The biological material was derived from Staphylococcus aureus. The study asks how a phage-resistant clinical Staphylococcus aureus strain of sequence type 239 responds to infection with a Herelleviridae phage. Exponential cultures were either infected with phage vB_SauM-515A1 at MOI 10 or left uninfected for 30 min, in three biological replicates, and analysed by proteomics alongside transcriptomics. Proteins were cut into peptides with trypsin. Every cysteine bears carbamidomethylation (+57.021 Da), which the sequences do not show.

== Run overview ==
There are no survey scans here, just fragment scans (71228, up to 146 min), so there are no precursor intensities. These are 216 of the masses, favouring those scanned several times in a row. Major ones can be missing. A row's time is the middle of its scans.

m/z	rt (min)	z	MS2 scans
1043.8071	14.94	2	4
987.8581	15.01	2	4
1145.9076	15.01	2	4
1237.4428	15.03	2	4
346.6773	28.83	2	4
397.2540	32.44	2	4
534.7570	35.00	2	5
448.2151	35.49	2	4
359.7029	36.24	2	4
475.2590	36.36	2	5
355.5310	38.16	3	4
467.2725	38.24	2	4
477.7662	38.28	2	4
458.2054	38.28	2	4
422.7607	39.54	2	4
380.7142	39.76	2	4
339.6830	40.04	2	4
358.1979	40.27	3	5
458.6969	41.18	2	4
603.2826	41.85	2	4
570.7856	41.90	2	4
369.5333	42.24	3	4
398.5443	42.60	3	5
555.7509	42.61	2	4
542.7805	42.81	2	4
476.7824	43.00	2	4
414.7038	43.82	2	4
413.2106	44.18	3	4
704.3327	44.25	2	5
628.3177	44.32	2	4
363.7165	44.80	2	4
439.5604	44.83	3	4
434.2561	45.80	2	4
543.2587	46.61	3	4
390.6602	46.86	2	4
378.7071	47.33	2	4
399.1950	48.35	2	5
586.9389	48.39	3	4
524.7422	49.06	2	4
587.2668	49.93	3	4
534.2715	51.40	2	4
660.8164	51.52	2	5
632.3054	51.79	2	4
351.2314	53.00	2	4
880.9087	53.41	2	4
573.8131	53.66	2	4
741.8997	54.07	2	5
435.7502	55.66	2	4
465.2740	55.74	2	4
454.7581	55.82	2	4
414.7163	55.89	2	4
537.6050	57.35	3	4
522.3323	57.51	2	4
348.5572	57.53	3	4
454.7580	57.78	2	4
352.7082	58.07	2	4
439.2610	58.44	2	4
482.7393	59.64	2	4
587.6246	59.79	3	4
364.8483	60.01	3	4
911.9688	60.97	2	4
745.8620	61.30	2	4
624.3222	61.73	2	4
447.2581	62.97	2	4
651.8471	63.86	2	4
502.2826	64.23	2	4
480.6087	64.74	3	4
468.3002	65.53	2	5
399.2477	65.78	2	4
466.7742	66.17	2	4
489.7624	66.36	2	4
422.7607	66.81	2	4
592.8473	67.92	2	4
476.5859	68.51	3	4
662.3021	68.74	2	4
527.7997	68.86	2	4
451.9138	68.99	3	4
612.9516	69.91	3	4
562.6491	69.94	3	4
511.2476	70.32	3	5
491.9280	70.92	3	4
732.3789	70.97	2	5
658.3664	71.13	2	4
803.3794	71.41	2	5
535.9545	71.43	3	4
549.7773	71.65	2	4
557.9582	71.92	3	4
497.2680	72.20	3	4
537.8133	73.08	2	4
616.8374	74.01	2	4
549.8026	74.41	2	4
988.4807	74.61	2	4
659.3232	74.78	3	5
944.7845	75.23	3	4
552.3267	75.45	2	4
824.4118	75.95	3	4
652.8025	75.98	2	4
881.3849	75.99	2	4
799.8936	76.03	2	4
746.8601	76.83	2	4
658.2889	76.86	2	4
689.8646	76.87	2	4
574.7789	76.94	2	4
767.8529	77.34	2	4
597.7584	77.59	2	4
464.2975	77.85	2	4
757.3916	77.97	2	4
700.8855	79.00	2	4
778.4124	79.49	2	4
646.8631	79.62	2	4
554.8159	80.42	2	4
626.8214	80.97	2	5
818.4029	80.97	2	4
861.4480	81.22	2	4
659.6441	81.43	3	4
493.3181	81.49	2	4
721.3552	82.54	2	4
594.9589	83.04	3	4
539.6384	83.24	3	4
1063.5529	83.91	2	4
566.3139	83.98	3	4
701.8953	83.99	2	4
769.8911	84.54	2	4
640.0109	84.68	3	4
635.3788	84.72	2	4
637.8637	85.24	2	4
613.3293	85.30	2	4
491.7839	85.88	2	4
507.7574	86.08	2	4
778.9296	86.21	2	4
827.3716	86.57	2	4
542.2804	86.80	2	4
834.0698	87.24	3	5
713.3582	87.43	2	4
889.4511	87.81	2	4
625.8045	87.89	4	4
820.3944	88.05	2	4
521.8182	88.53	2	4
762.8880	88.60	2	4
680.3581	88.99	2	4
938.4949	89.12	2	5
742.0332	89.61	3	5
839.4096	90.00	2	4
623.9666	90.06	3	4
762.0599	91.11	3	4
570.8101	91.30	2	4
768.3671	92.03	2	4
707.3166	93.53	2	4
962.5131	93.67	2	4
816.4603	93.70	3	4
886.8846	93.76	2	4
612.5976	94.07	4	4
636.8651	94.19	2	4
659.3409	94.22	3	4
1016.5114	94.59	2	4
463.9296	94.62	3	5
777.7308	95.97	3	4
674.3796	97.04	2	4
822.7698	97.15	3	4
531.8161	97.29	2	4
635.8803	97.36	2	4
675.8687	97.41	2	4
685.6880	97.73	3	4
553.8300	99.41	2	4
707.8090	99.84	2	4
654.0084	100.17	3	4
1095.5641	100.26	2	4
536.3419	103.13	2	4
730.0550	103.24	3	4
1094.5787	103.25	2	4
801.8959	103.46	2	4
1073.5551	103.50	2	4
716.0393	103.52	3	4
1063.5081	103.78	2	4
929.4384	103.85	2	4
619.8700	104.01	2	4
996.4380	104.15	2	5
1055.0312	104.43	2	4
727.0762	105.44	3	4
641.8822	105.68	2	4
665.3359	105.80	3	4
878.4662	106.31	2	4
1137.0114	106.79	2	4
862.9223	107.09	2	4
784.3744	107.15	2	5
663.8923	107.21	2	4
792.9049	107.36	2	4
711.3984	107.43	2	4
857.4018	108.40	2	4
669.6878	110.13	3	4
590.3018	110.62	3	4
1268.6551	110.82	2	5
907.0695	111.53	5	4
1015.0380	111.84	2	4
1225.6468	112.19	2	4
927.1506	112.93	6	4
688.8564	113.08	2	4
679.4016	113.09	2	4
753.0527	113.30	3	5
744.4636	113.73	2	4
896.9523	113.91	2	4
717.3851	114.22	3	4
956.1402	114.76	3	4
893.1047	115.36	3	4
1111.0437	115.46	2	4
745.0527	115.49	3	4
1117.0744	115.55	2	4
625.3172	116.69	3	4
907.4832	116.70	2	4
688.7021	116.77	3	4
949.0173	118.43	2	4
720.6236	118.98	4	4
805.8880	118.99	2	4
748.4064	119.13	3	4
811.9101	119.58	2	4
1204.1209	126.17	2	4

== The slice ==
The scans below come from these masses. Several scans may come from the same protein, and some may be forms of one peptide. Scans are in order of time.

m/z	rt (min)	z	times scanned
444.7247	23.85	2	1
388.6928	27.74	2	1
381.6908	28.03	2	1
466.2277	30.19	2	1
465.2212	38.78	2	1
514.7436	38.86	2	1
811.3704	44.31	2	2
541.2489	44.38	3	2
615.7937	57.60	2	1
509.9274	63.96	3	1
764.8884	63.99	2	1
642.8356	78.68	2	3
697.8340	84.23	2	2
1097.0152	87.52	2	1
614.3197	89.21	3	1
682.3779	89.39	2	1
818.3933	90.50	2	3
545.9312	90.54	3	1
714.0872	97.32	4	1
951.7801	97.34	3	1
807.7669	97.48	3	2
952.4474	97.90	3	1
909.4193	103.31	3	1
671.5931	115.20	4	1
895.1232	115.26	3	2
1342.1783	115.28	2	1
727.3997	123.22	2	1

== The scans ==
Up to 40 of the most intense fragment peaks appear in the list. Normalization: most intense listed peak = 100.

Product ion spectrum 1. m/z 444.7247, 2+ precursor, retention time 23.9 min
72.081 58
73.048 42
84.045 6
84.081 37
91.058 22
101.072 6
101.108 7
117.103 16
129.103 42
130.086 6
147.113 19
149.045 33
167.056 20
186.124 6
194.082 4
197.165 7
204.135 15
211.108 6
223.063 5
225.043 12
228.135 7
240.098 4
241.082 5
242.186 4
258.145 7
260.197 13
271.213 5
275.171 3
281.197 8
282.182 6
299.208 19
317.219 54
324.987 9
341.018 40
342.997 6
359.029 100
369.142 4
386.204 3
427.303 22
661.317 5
Leading candidate: unknown

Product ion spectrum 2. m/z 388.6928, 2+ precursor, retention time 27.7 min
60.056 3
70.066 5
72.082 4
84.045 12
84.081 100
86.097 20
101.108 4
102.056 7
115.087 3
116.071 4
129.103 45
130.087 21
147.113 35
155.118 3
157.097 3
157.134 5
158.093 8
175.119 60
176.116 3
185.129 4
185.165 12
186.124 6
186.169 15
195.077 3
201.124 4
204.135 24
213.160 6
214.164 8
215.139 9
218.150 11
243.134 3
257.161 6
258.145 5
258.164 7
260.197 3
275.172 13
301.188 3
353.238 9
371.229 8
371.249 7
Leading candidate: unknown

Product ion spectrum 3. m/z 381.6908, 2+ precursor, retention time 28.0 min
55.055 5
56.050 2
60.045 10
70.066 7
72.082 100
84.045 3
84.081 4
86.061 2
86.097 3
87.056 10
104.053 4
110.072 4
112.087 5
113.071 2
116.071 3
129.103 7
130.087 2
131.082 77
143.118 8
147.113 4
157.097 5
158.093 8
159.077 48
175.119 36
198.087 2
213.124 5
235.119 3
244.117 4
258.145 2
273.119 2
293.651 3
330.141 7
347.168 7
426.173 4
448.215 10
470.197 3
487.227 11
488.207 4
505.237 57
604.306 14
Leading candidate: SAVGTGDR 99%
Protein: Peptide chain release factor 1 (prfA, P66018)
Fragment matches: 60.045 is a1, 72.082 is immonium V, 112.087 is immonium R-NH3, 129.103 is internal VG-CO, 131.082 is a2, 157.097 is internal VG, 158.093 is y1-NH3, 159.077 is b2, 175.119 is y1, 244.117 is y5-H2O^2+, 258.145 is b3, 273.119 is y2-NH3, 293.651 is y6-H2O^2+, 330.141 is y3-NH3, 347.168 is y3, 448.215 is y4, 487.227 is y5-H2O, 488.207 is y5-NH3, 505.237 is y5, 604.306 is y6

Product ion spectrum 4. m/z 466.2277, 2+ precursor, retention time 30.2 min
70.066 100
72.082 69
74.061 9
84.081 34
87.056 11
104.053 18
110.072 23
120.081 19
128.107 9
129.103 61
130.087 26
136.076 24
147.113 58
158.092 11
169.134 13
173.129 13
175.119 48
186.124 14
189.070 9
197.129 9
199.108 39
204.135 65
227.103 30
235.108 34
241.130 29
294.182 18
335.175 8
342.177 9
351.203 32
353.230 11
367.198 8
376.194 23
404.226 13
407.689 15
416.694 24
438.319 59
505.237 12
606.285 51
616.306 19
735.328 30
Leading candidate: VPETESGGR 99%
Protein: Peptide chain release factor 1 (prfA, P66018)
Fragment matches: 70.066 is immonium P, 72.082 is immonium V, 74.061 is immonium T, 158.092 is y1-NH3, 169.134 is a2, 175.119 is y1, 197.129 is b2, 376.194 is y4, 407.689 is y8-H2O^2+, 416.694 is y8^2+, 505.237 is y5, 606.285 is y6, 735.328 is y7

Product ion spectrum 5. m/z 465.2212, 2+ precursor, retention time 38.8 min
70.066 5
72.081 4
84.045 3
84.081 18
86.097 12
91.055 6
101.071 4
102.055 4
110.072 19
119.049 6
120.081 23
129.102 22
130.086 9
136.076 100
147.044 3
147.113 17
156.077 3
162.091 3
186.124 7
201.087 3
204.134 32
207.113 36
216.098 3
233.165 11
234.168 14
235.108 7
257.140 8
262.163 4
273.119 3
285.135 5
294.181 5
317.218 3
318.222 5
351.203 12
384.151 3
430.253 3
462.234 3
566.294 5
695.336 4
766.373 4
Leading candidate: YAESQGFK 99%
Protein: Peptide chain release factor 1 (prfA, P66018)
Fragment matches: 84.045 is immonium E-H2O, 84.081 is immonium K-NH3, 101.071 is immonium Q, 102.055 is immonium E, 120.081 is immonium F, 129.102 is y1-H2O, 130.086 is y1-NH3, 136.076 is immonium Y, 147.113 is y1, 201.087 is internal AE, 207.113 is a2, 216.098 is internal SQ, 235.108 is b2, 273.119 is internal SQG, 294.181 is y2, 351.203 is y3, 462.234 is y4-NH3, 566.294 is y5, 695.336 is y6, 766.373 is y7

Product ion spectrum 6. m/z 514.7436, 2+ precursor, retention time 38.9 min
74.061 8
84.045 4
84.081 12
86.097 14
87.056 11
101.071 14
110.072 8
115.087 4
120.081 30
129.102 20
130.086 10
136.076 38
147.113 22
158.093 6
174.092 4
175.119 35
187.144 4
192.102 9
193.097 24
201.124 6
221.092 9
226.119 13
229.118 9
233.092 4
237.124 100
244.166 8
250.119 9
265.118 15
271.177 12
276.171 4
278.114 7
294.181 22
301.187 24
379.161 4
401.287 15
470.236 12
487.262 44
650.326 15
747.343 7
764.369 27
Leading candidate: TYNYPQSR 99%
Protein: Peptide chain release factor 1 (prfA, P66018)
Fragment matches: 74.061 is a1, 84.045 is immonium Q-NH3, 87.056 is immonium N, 101.071 is immonium Q, 136.076 is immonium Y, 158.093 is y1-NH3, 175.119 is y1, 226.119 is internal PQ, 237.124 is a2, 250.119 is internal YN-CO, 265.118 is b2, 278.114 is internal YN, 379.161 is b3, 470.236 is y4-NH3, 487.262 is y4, 650.326 is y5, 747.343 is y6-NH3, 764.369 is y6

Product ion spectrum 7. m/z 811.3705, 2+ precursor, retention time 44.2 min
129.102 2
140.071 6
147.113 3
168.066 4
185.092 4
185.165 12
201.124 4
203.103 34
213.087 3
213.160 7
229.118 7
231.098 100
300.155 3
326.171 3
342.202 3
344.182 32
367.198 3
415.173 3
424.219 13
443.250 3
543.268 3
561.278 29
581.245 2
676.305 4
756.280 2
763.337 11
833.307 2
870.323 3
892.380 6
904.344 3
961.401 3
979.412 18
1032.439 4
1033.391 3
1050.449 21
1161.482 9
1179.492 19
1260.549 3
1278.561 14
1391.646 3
Leading candidate: TEIVEASESDHGGYK 99%
Protein: Peptide chain release factor 1 (prfA, P66018)
Fragment matches: 129.102 is y1-H2O, 147.113 is y1, 185.165 is internal IV-CO, 201.124 is internal VE-CO, 203.103 is a2, 213.087 is b2-H2O, 213.160 is internal IV, 229.118 is internal VE, 231.098 is b2, 300.155 is internal VEA, 326.171 is b3-H2O, 342.202 is internal EIV, 344.182 is b3, 367.198 is y3, 415.173 is internal HGGY, 424.219 is y4, 443.250 is b4, 561.278 is y5, 581.245 is y11-H2O^2+, 676.305 is y6, 763.337 is y7, 892.380 is y8, 961.401 is y9-H2O, 979.412 is y9, 1032.439 is y10-H2O, 1050.449 is y10, 1161.482 is y11-H2O, 1179.492 is y11, 1260.549 is y12-H2O, 1278.561 is y12, 1391.646 is y13

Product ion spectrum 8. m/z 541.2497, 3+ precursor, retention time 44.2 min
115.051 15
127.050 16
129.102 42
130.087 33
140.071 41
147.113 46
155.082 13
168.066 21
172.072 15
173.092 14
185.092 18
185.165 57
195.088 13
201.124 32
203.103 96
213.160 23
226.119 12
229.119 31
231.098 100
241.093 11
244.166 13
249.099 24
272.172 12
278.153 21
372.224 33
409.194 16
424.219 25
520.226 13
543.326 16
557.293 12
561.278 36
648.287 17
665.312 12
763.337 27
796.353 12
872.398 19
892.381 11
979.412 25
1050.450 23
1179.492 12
The same neutral mass as scan 7, in a different charge state and at about the same time. Recurring here: that scan's y1, y4, y5, y7, y8, y9, y10 and y11.
Leading candidate: TEIVEASESDHGGYK 99%
Protein: Peptide chain release factor 1 (prfA, P66018)
Fragment matches: 115.051 is internal GG, 129.102 is y1-H2O, 130.087 is y1-NH3, 147.113 is y1, 185.165 is internal IV-CO, 195.088 is internal HG, 201.124 is internal VE-CO, 203.103 is a2, 213.160 is internal IV, 229.119 is internal VE, 231.098 is b2, 424.219 is y4, 561.278 is y5, 763.337 is y7, 892.381 is y8, 979.412 is y9, 1050.450 is y10, 1179.492 is y11

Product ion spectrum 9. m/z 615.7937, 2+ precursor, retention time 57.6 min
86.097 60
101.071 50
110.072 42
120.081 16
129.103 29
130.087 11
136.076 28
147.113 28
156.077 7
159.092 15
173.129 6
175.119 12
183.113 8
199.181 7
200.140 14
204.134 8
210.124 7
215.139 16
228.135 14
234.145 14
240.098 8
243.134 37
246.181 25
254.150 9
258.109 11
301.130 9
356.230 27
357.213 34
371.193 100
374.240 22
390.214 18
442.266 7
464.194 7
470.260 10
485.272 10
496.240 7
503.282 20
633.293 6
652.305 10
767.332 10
Leading candidate: ASLYYHFDSK 90%
Protein: Biofilm operon icaADBC HTH-type negative transcriptional regulator IcaR (icaR, Q7A2K5)
Fragment matches: 86.097 is immonium L/I, 110.072 is immonium H, 120.081 is immonium F, 129.103 is y1-H2O, 130.087 is y1-NH3, 136.076 is immonium Y, 147.113 is y1, 234.145 is y2, 254.150 is b3-H2O, 464.194 is internal YYH, 496.240 is y4, 633.293 is y5

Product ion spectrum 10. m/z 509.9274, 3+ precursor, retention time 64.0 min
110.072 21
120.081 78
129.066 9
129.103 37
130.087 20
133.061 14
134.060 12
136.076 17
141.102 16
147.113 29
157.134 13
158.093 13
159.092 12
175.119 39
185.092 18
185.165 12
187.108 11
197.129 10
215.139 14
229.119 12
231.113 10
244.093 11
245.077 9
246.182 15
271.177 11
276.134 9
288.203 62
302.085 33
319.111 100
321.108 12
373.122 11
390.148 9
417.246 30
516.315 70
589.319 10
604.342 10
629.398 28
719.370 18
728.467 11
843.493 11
Leading candidate: DPNDDKDVIVEIR 99%
Protein: Peptide chain release factor 1 (prfA, P66018)
Fragment matches: 158.093 is y1-NH3, 175.119 is y1, 185.092 is a2, 271.177 is y2-NH3, 288.203 is y2, 417.246 is y3, 516.315 is y4, 629.398 is y5, 728.467 is y6, 843.493 is y7

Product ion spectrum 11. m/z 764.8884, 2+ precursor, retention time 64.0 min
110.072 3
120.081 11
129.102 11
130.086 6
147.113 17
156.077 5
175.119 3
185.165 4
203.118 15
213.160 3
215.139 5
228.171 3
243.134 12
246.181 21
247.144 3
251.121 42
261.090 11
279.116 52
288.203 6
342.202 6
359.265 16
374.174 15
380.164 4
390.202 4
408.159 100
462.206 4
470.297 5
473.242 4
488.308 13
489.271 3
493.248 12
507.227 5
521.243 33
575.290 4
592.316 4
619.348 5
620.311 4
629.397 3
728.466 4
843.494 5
Leading candidate: DPNDDKDVIVEIR picked at isotope +1 80%
Protein: Peptide chain release factor 1 (prfA, P66018), if the peptide is right
Fragment matches: 175.119 is y1, 288.203 is y2, 592.316 is y10-H2O^2+, 629.397 is y5, 728.466 is y6, 843.494 is y7

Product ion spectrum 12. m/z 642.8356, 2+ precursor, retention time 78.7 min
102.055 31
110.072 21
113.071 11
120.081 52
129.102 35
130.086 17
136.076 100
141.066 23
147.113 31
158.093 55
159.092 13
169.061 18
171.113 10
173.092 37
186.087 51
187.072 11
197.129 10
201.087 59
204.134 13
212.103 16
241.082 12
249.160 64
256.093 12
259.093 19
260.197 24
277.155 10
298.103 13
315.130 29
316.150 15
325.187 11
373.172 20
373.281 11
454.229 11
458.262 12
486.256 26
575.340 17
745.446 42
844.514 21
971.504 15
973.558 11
Leading candidate: AELPNLEEELK 45% or AELPNIEEELK 45%
Protein: Peptide chain release factor 1 (prfA, P66018)
Fragment matches (best match): 102.055 is immonium E, 129.102 is y1-H2O, 130.086 is y1-NH3, 147.113 is y1, 173.092 is a2, 201.087 is b2, 260.197 is y2, 325.187 is internal LPN, 454.229 is internal ELPN, 486.256 is y8^2+, 971.504 is y8

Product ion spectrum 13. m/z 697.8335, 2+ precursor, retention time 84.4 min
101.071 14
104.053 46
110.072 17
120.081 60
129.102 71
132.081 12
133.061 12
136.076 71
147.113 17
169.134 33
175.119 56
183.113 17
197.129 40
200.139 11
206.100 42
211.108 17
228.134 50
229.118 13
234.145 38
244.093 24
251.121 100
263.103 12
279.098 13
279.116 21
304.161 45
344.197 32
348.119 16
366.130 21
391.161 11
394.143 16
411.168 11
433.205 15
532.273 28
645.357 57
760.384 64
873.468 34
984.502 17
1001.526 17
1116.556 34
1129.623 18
Leading candidate: MFDQLDIVEER 99%
Protein: Peptide chain release factor 1 (prfA, P66018)
Fragment matches: 101.071 is immonium Q, 104.053 is immonium M, 120.081 is immonium F, 175.119 is y1, 229.118 is internal LD, 244.093 is internal DQ, 251.121 is a2, 263.103 is internal FD, 279.116 is b2, 304.161 is y2, 391.161 is internal FDQ, 394.143 is b3, 433.205 is y3, 532.273 is y4, 645.357 is y5, 760.384 is y6, 873.468 is y7, 984.502 is y8-NH3, 1001.526 is y8, 1116.556 is y9

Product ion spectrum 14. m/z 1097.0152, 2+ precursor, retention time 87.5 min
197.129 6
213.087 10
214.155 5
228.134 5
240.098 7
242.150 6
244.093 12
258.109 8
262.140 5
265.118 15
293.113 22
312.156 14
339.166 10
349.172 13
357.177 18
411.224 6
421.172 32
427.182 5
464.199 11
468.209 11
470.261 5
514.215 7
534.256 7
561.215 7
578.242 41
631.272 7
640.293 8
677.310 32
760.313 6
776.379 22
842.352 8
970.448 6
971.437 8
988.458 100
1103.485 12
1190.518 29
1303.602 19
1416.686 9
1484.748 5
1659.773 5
Leading candidate: YEQLNELLSDPDVVNDSDK 99%
Protein: Peptide chain release factor 1 (prfA, P66018)
Fragment matches: 213.087 is internal DP, 214.155 is internal QL-CO, 228.134 is internal LN, 240.098 is internal EQ-H2O, 242.150 is internal QL, 244.093 is internal NE, 258.109 is internal EQ, 262.140 is y2, 265.118 is a2, 293.113 is b2, 312.156 is internal PDV, 339.166 is internal LNE-H2O, 349.172 is y3, 357.177 is internal LNE, 411.224 is internal PDVV, 421.172 is b3, 427.182 is internal DPDV, 464.199 is y4, 470.261 is internal LNEL, 534.256 is b4, 561.215 is y5-NH3, 578.242 is y5, 631.272 is b5-NH3, 640.293 is internal PDVVND, 677.310 is y6, 760.313 is b6-NH3, 776.379 is y7, 970.448 is y9-H2O, 971.437 is y9-NH3, 988.458 is y9, 1103.485 is y10, 1190.518 is y11, 1303.602 is y12, 1416.686 is y13, 1659.773 is y15

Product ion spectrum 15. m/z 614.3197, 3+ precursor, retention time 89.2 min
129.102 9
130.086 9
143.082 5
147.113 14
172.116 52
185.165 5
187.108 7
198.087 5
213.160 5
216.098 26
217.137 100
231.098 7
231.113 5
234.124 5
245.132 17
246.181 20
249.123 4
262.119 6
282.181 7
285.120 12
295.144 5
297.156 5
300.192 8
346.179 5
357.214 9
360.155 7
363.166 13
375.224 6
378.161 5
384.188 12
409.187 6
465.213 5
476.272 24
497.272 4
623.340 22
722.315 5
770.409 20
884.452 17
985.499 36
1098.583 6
Leading candidate: not identified
A peptide near this m/z would explain some peaks: MLTNFFTEVK [z=2] - 147.113 is y1, 245.132 is b2, 246.181 is y2, 346.179 is b3, 375.224 is y3, 476.272 is y4, 623.340 is y5, 770.409 is y6, 884.452 is y7, 985.499 is y8, 1098.583 is y9

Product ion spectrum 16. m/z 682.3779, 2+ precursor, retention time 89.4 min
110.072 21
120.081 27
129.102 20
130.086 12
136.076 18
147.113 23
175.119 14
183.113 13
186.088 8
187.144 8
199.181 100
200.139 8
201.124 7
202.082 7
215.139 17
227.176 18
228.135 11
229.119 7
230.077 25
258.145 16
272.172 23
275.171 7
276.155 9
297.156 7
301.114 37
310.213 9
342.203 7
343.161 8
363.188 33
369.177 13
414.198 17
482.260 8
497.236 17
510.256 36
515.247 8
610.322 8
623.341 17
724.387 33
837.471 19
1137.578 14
Leading candidate: IIDNAITLFSEK 99%
Protein: Biofilm operon icaADBC HTH-type negative transcriptional regulator IcaR (icaR, Q7A2K5)
Fragment matches: 120.081 is immonium F, 129.102 is y1-H2O, 130.086 is y1-NH3, 147.113 is y1, 186.088 is internal NA, 187.144 is internal IT-CO, 199.181 is a2, 201.124 is internal ID-CO, 202.082 is internal DN-CO, 215.139 is internal IT, 227.176 is b2, 229.119 is internal ID, 230.077 is internal DN, 258.145 is y2-H2O, 276.155 is y2, 301.114 is internal DNA, 342.203 is b3, 343.161 is internal IDN, 363.188 is y3, 414.198 is internal IDNA, 510.256 is y4, 623.341 is y5, 724.387 is y6, 837.471 is y7, 1137.578 is y10

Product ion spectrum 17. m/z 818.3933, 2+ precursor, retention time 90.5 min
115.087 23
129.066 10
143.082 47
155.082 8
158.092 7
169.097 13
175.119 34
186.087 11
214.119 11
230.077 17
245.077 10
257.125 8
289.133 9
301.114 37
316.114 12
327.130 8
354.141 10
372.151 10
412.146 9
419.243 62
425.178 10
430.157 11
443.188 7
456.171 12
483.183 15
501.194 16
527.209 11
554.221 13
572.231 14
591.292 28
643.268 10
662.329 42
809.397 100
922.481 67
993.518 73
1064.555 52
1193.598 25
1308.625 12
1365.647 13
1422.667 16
Leading candidate: AAAGGDEAAIFAGDLMR 99%
Protein: Peptide chain release factor 1 (prfA, P66018)
Fragment matches: 115.087 is a2, 129.066 is internal AG, 143.082 is b2, 158.092 is y1-NH3, 175.119 is y1, 186.087 is internal AGG, 214.119 is b3, 230.077 is internal GGD, 245.077 is internal DE, 257.125 is internal AAGG, 289.133 is y2-NH3, 301.114 is internal AGGD, 316.114 is internal DEA, 419.243 is y3, 425.178 is b6-H2O, 443.188 is b6, 554.221 is b7-H2O, 572.231 is b7, 591.292 is y5, 643.268 is b8, 662.329 is y6, 809.397 is y7, 922.481 is y8, 993.518 is y9, 1064.555 is y10, 1193.598 is y11, 1308.625 is y12, 1365.647 is y13, 1422.667 is y14

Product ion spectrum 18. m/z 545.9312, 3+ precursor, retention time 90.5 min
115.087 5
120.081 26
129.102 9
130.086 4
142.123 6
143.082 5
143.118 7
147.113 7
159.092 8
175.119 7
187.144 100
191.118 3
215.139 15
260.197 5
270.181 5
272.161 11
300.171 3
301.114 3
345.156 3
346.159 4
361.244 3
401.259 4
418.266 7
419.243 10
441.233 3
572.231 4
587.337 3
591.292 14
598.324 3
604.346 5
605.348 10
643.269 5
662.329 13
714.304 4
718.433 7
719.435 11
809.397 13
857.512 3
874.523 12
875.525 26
Same neutral mass as scan 17, in a different charge state and at about the same time. Recurring here: scan 17's b2, b7, b8, y1, y3, y5, y6 and y7.
Leading candidate: AAAGGDEAAIFAGDLMR 99%
Protein: Peptide chain release factor 1 (prfA, P66018)
Fragment matches: 115.087 is a2, 120.081 is immonium F, 143.082 is b2, 175.119 is y1, 301.114 is internal AGGD, 419.243 is y3, 572.231 is b7, 591.292 is y5, 643.269 is b8, 662.329 is y6, 714.304 is b9, 809.397 is y7

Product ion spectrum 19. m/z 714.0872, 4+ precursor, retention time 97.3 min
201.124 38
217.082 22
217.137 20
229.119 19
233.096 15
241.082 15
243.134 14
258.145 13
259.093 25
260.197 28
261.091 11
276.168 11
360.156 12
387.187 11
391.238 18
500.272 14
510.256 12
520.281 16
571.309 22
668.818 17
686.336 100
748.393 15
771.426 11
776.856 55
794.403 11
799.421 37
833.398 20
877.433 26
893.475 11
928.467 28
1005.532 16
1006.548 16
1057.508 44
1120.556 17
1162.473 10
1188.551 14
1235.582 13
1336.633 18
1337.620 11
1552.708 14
Leading candidate: KEELADIEEMLSETDDKEEVEMLK 99%
Protein: Peptide chain release factor 1 (prfA, P66018)
Fragment matches: 201.124 is internal LS, 217.082 is internal SE, 229.119 is internal DI, 233.096 is internal EM-CO, 241.082 is internal EE-H2O, 243.134 is internal EL, 258.145 is b2, 259.093 is internal EE, 260.197 is y2, 261.091 is internal EM, 387.187 is b3, 391.238 is y3, 500.272 is b4, 520.281 is y4, 571.309 is b5, 668.818 is y11^2+, 686.336 is b6, 748.393 is y6, 771.426 is a7, 776.856 is y13^2+, 799.421 is b7, 833.398 is y14^2+, 877.433 is y7, 928.467 is b8, 1005.532 is y8, 1057.508 is b9, 1120.556 is y9, 1188.551 is b10, 1235.582 is y10, 1336.633 is y11, 1552.708 is y13

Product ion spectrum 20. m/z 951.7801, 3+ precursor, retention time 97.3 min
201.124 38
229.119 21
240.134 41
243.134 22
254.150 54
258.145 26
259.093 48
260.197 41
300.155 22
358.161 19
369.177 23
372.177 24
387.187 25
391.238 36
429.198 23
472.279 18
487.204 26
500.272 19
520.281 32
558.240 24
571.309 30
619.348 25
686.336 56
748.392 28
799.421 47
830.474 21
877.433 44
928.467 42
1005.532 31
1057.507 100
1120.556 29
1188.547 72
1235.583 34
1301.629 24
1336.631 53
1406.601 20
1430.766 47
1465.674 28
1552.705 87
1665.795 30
The same neutral mass as scan 19, at another charge and at about the same time. The peaks in common include scan 19's y4, y6, y7, y8, y9, y10, y11 and y13.
Leading candidate: KEELADIEEMLSETDDKEEVEMLK 99%
Protein: Peptide chain release factor 1 (prfA, P66018)
Fragment matches: 201.124 is internal LS, 229.119 is internal DI, 240.134 is b2-H2O, 243.134 is internal EL, 258.145 is b2, 259.093 is internal EE, 260.197 is y2, 300.155 is internal LAD, 358.161 is internal DIE, 369.177 is b3-H2O, 372.177 is internal EEL, 387.187 is b3, 391.238 is y3, 429.198 is internal ELAD, 472.279 is a4, 487.204 is internal DIEE, 500.272 is b4, 520.281 is y4, 571.309 is b5, 619.348 is y5, 686.336 is b6, 748.392 is y6, 799.421 is b7, 877.433 is y7, 928.467 is b8, 1005.532 is y8, 1057.507 is b9, 1120.556 is y9, 1188.547 is b10, 1235.583 is y10, 1301.629 is b11, 1336.631 is y11, 1465.674 is y12, 1552.705 is y13, 1665.795 is y14

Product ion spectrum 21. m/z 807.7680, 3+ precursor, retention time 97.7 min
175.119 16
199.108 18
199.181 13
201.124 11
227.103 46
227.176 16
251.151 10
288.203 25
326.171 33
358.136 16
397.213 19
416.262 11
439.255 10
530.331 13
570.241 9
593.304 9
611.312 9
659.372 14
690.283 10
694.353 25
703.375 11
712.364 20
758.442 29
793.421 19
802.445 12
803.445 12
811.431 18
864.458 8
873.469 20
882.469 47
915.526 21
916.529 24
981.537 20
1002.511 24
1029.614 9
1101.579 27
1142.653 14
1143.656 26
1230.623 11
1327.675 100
Leading candidate: IHTSTATVAVLPEVEDVEIEIR 99%
Protein: Peptide chain release factor 1 (prfA, P66018)
Fragment matches: 175.119 is y1, 199.108 is internal PE-CO, 201.124 is internal TV, 227.103 is internal PE, 251.151 is b2, 288.203 is y2, 326.171 is internal PEV, 397.213 is b8-H2O^2+, 439.255 is internal VLPE, 530.331 is y4, 570.241 is internal PEVED, 593.304 is b6-H2O, 611.312 is b6, 659.372 is y5, 694.353 is b7-H2O, 712.364 is b7, 758.442 is y6, 793.421 is b8-H2O, 811.431 is b8, 864.458 is b9-H2O, 873.469 is y7, 882.469 is b9, 981.537 is b10, 1002.511 is y8, 1101.579 is y9, 1230.623 is y10, 1327.675 is y11
Probably co-isolated: NDQINILVATDVAAR [z=2] - 358.136 is b3, 416.262 is y4, 703.375 is y7, 802.445 is y8, 915.526 is y9, 1142.653 is y11

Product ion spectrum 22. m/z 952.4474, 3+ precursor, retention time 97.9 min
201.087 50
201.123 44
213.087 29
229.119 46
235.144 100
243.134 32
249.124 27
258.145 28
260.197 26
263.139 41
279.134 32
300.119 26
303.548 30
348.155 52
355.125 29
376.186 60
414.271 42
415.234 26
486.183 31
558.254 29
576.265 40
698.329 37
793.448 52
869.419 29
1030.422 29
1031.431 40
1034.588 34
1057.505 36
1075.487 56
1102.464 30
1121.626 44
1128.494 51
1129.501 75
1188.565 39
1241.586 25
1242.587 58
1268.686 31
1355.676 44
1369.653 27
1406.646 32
Leading candidate: KEELADIEEMLSETDDKEEVEMLK picked at isotope +2 50%
Protein: Peptide chain release factor 1 (prfA, P66018), if the peptide is right
Fragment matches: 258.145 is b2, 260.197 is y2, 1057.505 is b9, 1075.487 is y18-H2O^2+, 1188.565 is b10

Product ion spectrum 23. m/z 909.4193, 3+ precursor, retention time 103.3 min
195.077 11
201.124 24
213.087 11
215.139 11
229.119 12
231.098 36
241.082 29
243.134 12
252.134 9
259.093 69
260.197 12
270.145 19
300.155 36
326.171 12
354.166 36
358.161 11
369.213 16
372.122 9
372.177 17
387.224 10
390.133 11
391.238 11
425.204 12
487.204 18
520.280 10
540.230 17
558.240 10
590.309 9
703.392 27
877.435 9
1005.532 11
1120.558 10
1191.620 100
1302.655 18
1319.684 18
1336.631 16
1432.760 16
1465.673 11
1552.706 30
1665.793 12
Leading candidate: EELADIEEMLSETDDKEEVEMLK picked at isotope +1 99%
Protein: Peptide chain release factor 1 (prfA, P66018)
Fragment matches: 201.124 is internal LS, 215.139 is internal EL-CO, 229.119 is internal DI, 231.098 is a2, 241.082 is b2-H2O, 243.134 is internal EL, 259.093 is b2, 260.197 is y2, 300.155 is internal LAD, 354.166 is b3-H2O, 358.161 is internal DIE, 372.122 is internal EEM-H2O, 372.177 is b3, 390.133 is internal EEM, 391.238 is y3, 425.204 is b4-H2O, 487.204 is internal DIEE, 520.280 is y4, 540.230 is b5-H2O, 558.240 is b5, 877.435 is y7, 1005.532 is y8, 1120.558 is y9, 1336.631 is y11, 1465.673 is y12, 1552.706 is y13, 1665.793 is y14

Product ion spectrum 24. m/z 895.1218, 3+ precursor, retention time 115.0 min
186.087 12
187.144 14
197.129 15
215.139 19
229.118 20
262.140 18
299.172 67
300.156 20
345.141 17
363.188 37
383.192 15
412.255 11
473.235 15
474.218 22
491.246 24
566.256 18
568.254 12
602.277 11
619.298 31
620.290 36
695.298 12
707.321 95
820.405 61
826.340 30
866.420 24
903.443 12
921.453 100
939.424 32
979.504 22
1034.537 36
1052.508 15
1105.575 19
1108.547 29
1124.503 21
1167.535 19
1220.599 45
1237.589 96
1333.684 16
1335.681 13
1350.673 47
Leading candidate: LGQIMEGHLEEIIDALTLSEQTDK 99%
Protein: Peptide chain release factor 1 (prfA, P66018)
Fragment matches: 186.087 is internal GQ, 187.144 is internal LT-CO, 197.129 is internal LT-H2O, 215.139 is internal LT, 229.118 is internal ID, 262.140 is y2, 299.172 is b3, 300.156 is internal IDA, 345.141 is internal SEQ, 363.188 is y3, 412.255 is b4, 473.235 is y4-H2O, 474.218 is y4-NH3, 491.246 is y4, 602.277 is y5-H2O, 619.298 is b11^2+, 620.290 is y5, 707.321 is y6, 820.405 is y7, 866.420 is b8, 903.443 is y8-H2O, 921.453 is y8, 979.504 is b9, 1034.537 is y9, 1105.575 is y10, 1108.547 is b10, 1220.599 is y11, 1237.589 is b11, 1333.684 is y12, 1350.673 is b12

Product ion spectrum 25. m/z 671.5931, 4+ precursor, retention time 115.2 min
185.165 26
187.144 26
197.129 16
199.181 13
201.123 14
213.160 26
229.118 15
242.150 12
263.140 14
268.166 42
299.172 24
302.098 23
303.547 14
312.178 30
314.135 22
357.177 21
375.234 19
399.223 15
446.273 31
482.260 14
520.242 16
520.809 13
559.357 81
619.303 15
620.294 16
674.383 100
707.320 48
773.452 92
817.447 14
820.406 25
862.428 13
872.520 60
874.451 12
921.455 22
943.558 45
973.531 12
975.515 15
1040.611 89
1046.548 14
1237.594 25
Same neutral mass as scan 24, in a different charge state and at about the same time. Shared peaks include scan 24's b3, b11, b11^2+, y5, y6, y7 and y8.
Leading candidate: LGQIMEGHLEEIIDALTLSEQTDK 90%
Protein: Peptide chain release factor 1 (prfA, P66018)
Fragment matches: 299.172 is b3, 619.303 is b11^2+, 620.294 is y5, 707.320 is y6, 820.406 is y7, 921.455 is y8, 1237.594 is b11
Probably co-isolated: VILQDFTGVPAVVDLASLR [z=3] - 213.160 is b2, 375.234 is y3, 446.273 is y4, 559.357 is y5, 674.383 is y6, 773.452 is y7, 817.447 is b7, 872.520 is y8, 943.558 is y9, 1040.611 is y10

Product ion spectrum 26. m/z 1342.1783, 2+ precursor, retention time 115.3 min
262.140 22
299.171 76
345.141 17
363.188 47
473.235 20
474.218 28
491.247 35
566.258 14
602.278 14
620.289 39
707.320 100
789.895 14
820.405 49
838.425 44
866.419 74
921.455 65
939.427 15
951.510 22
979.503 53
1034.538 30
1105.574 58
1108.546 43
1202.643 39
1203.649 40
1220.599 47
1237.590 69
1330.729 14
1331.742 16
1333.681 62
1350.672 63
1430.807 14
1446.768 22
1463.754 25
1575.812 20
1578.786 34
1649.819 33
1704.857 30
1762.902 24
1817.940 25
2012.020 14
Same neutral mass as scan 25, at another charge and at about the same time. Shared peaks include that scan's b3, b11, y5, y6, y7 and y8.
Leading candidate: LGQIMEGHLEEIIDALTLSEQTDK 99%
Protein: Peptide chain release factor 1 (prfA, P66018)
Fragment matches: 262.140 is y2, 299.171 is b3, 345.141 is internal SEQ, 363.188 is y3, 473.235 is y4-H2O, 474.218 is y4-NH3, 491.247 is y4, 602.278 is y5-H2O, 620.289 is y5, 707.320 is y6, 789.895 is b14^2+, 820.405 is y7, 838.425 is a8, 866.419 is b8, 921.455 is y8, 951.510 is a9, 979.503 is b9, 1034.538 is y9, 1105.574 is y10, 1108.546 is b10, 1220.599 is y11, 1237.590 is b11, 1333.681 is y12, 1350.672 is b12, 1446.768 is y13, 1463.754 is b13, 1575.812 is y14, 1578.786 is b14, 1649.819 is b15, 1704.857 is y15, 1762.902 is b16, 1817.940 is y16, 2012.020 is y18

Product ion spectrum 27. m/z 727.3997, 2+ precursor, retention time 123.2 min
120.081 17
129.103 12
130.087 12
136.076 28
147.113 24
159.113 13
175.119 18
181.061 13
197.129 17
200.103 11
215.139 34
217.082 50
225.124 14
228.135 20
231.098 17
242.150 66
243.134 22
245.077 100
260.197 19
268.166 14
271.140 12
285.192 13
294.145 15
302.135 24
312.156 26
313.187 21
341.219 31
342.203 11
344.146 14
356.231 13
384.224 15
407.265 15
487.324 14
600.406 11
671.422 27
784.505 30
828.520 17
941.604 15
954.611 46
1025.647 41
Leading candidate: DEVYSLLNIFLK 90%
Protein: Biofilm operon icaADBC HTH-type negative transcriptional regulator IcaR (icaR, Q7A2K5)
Fragment matches: 120.081 is immonium F, 129.103 is y1-H2O, 130.087 is y1-NH3, 136.076 is immonium Y, 147.113 is y1, 217.082 is a2, 245.077 is b2, 260.197 is y2, 341.219 is internal LLN, 344.146 is b3, 407.265 is y3

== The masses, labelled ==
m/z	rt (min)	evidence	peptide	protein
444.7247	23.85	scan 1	not assigned	-
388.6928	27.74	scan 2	not assigned	-
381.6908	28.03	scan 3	SAVGTGDR	prfA
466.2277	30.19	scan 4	VPETESGGR	prfA
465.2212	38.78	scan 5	YAESQGFK	prfA
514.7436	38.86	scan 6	TYNYPQSR	prfA
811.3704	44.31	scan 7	TEIVEASESDHGGYK	prfA
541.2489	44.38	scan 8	TEIVEASESDHGGYK	prfA
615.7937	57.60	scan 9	ASLYYHFDSK	icaR
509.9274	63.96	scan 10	DPNDDKDVIVEIR	prfA
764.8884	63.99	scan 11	DPNDDKDVIVEIR picked at isotope +1 (uncertain)	prfA, if the peptide is right
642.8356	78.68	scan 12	AELPNLEEELK (I or L uncertain)	prfA
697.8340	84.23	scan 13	MFDQLDIVEER	prfA
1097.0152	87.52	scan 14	YEQLNELLSDPDVVNDSDK	prfA
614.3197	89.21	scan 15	not assigned	-
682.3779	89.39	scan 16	IIDNAITLFSEK	icaR
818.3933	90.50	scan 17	AAAGGDEAAIFAGDLMR	prfA
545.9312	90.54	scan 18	AAAGGDEAAIFAGDLMR	prfA
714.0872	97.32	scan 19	KEELADIEEMLSETDDKEEVEMLK	prfA
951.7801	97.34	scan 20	KEELADIEEMLSETDDKEEVEMLK	prfA
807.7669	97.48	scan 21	IHTSTATVAVLPEVEDVEIEIR	prfA
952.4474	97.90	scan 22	KEELADIEEMLSETDDKEEVEMLK picked at isotope +2 (uncertain)	prfA, if the peptide is right
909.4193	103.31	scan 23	EELADIEEMLSETDDKEEVEMLK picked at isotope +1	prfA
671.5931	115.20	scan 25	LGQIMEGHLEEIIDALTLSEQTDK	prfA
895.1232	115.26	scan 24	LGQIMEGHLEEIIDALTLSEQTDK	prfA
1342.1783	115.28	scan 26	LGQIMEGHLEEIIDALTLSEQTDK	prfA
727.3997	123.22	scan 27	DEVYSLLNIFLK	icaR

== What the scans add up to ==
- Scans 3, 4, 5, 6, 7, 8, 10, 12, 13, 14, 17, 18, 19, 20, 21, 23, 24, 25 and 26: 14 peptides of Peptide chain release factor 1 (prfA, P66018). These scans cover residues 1-30, 55-78, 86-96, 103-132, 137-159, 186-216, 293-300, 306-313 and 326-349 of its 358 residues. Scans 11 and 22 may belong here too.
- Scans 9, 16 and 27: 3 peptides of Biofilm operon icaADBC HTH-type negative transcriptional regulator IcaR (icaR, Q7A2K5). These scans cover residues 5-16, 35-44 and 174-185 of its 186 residues.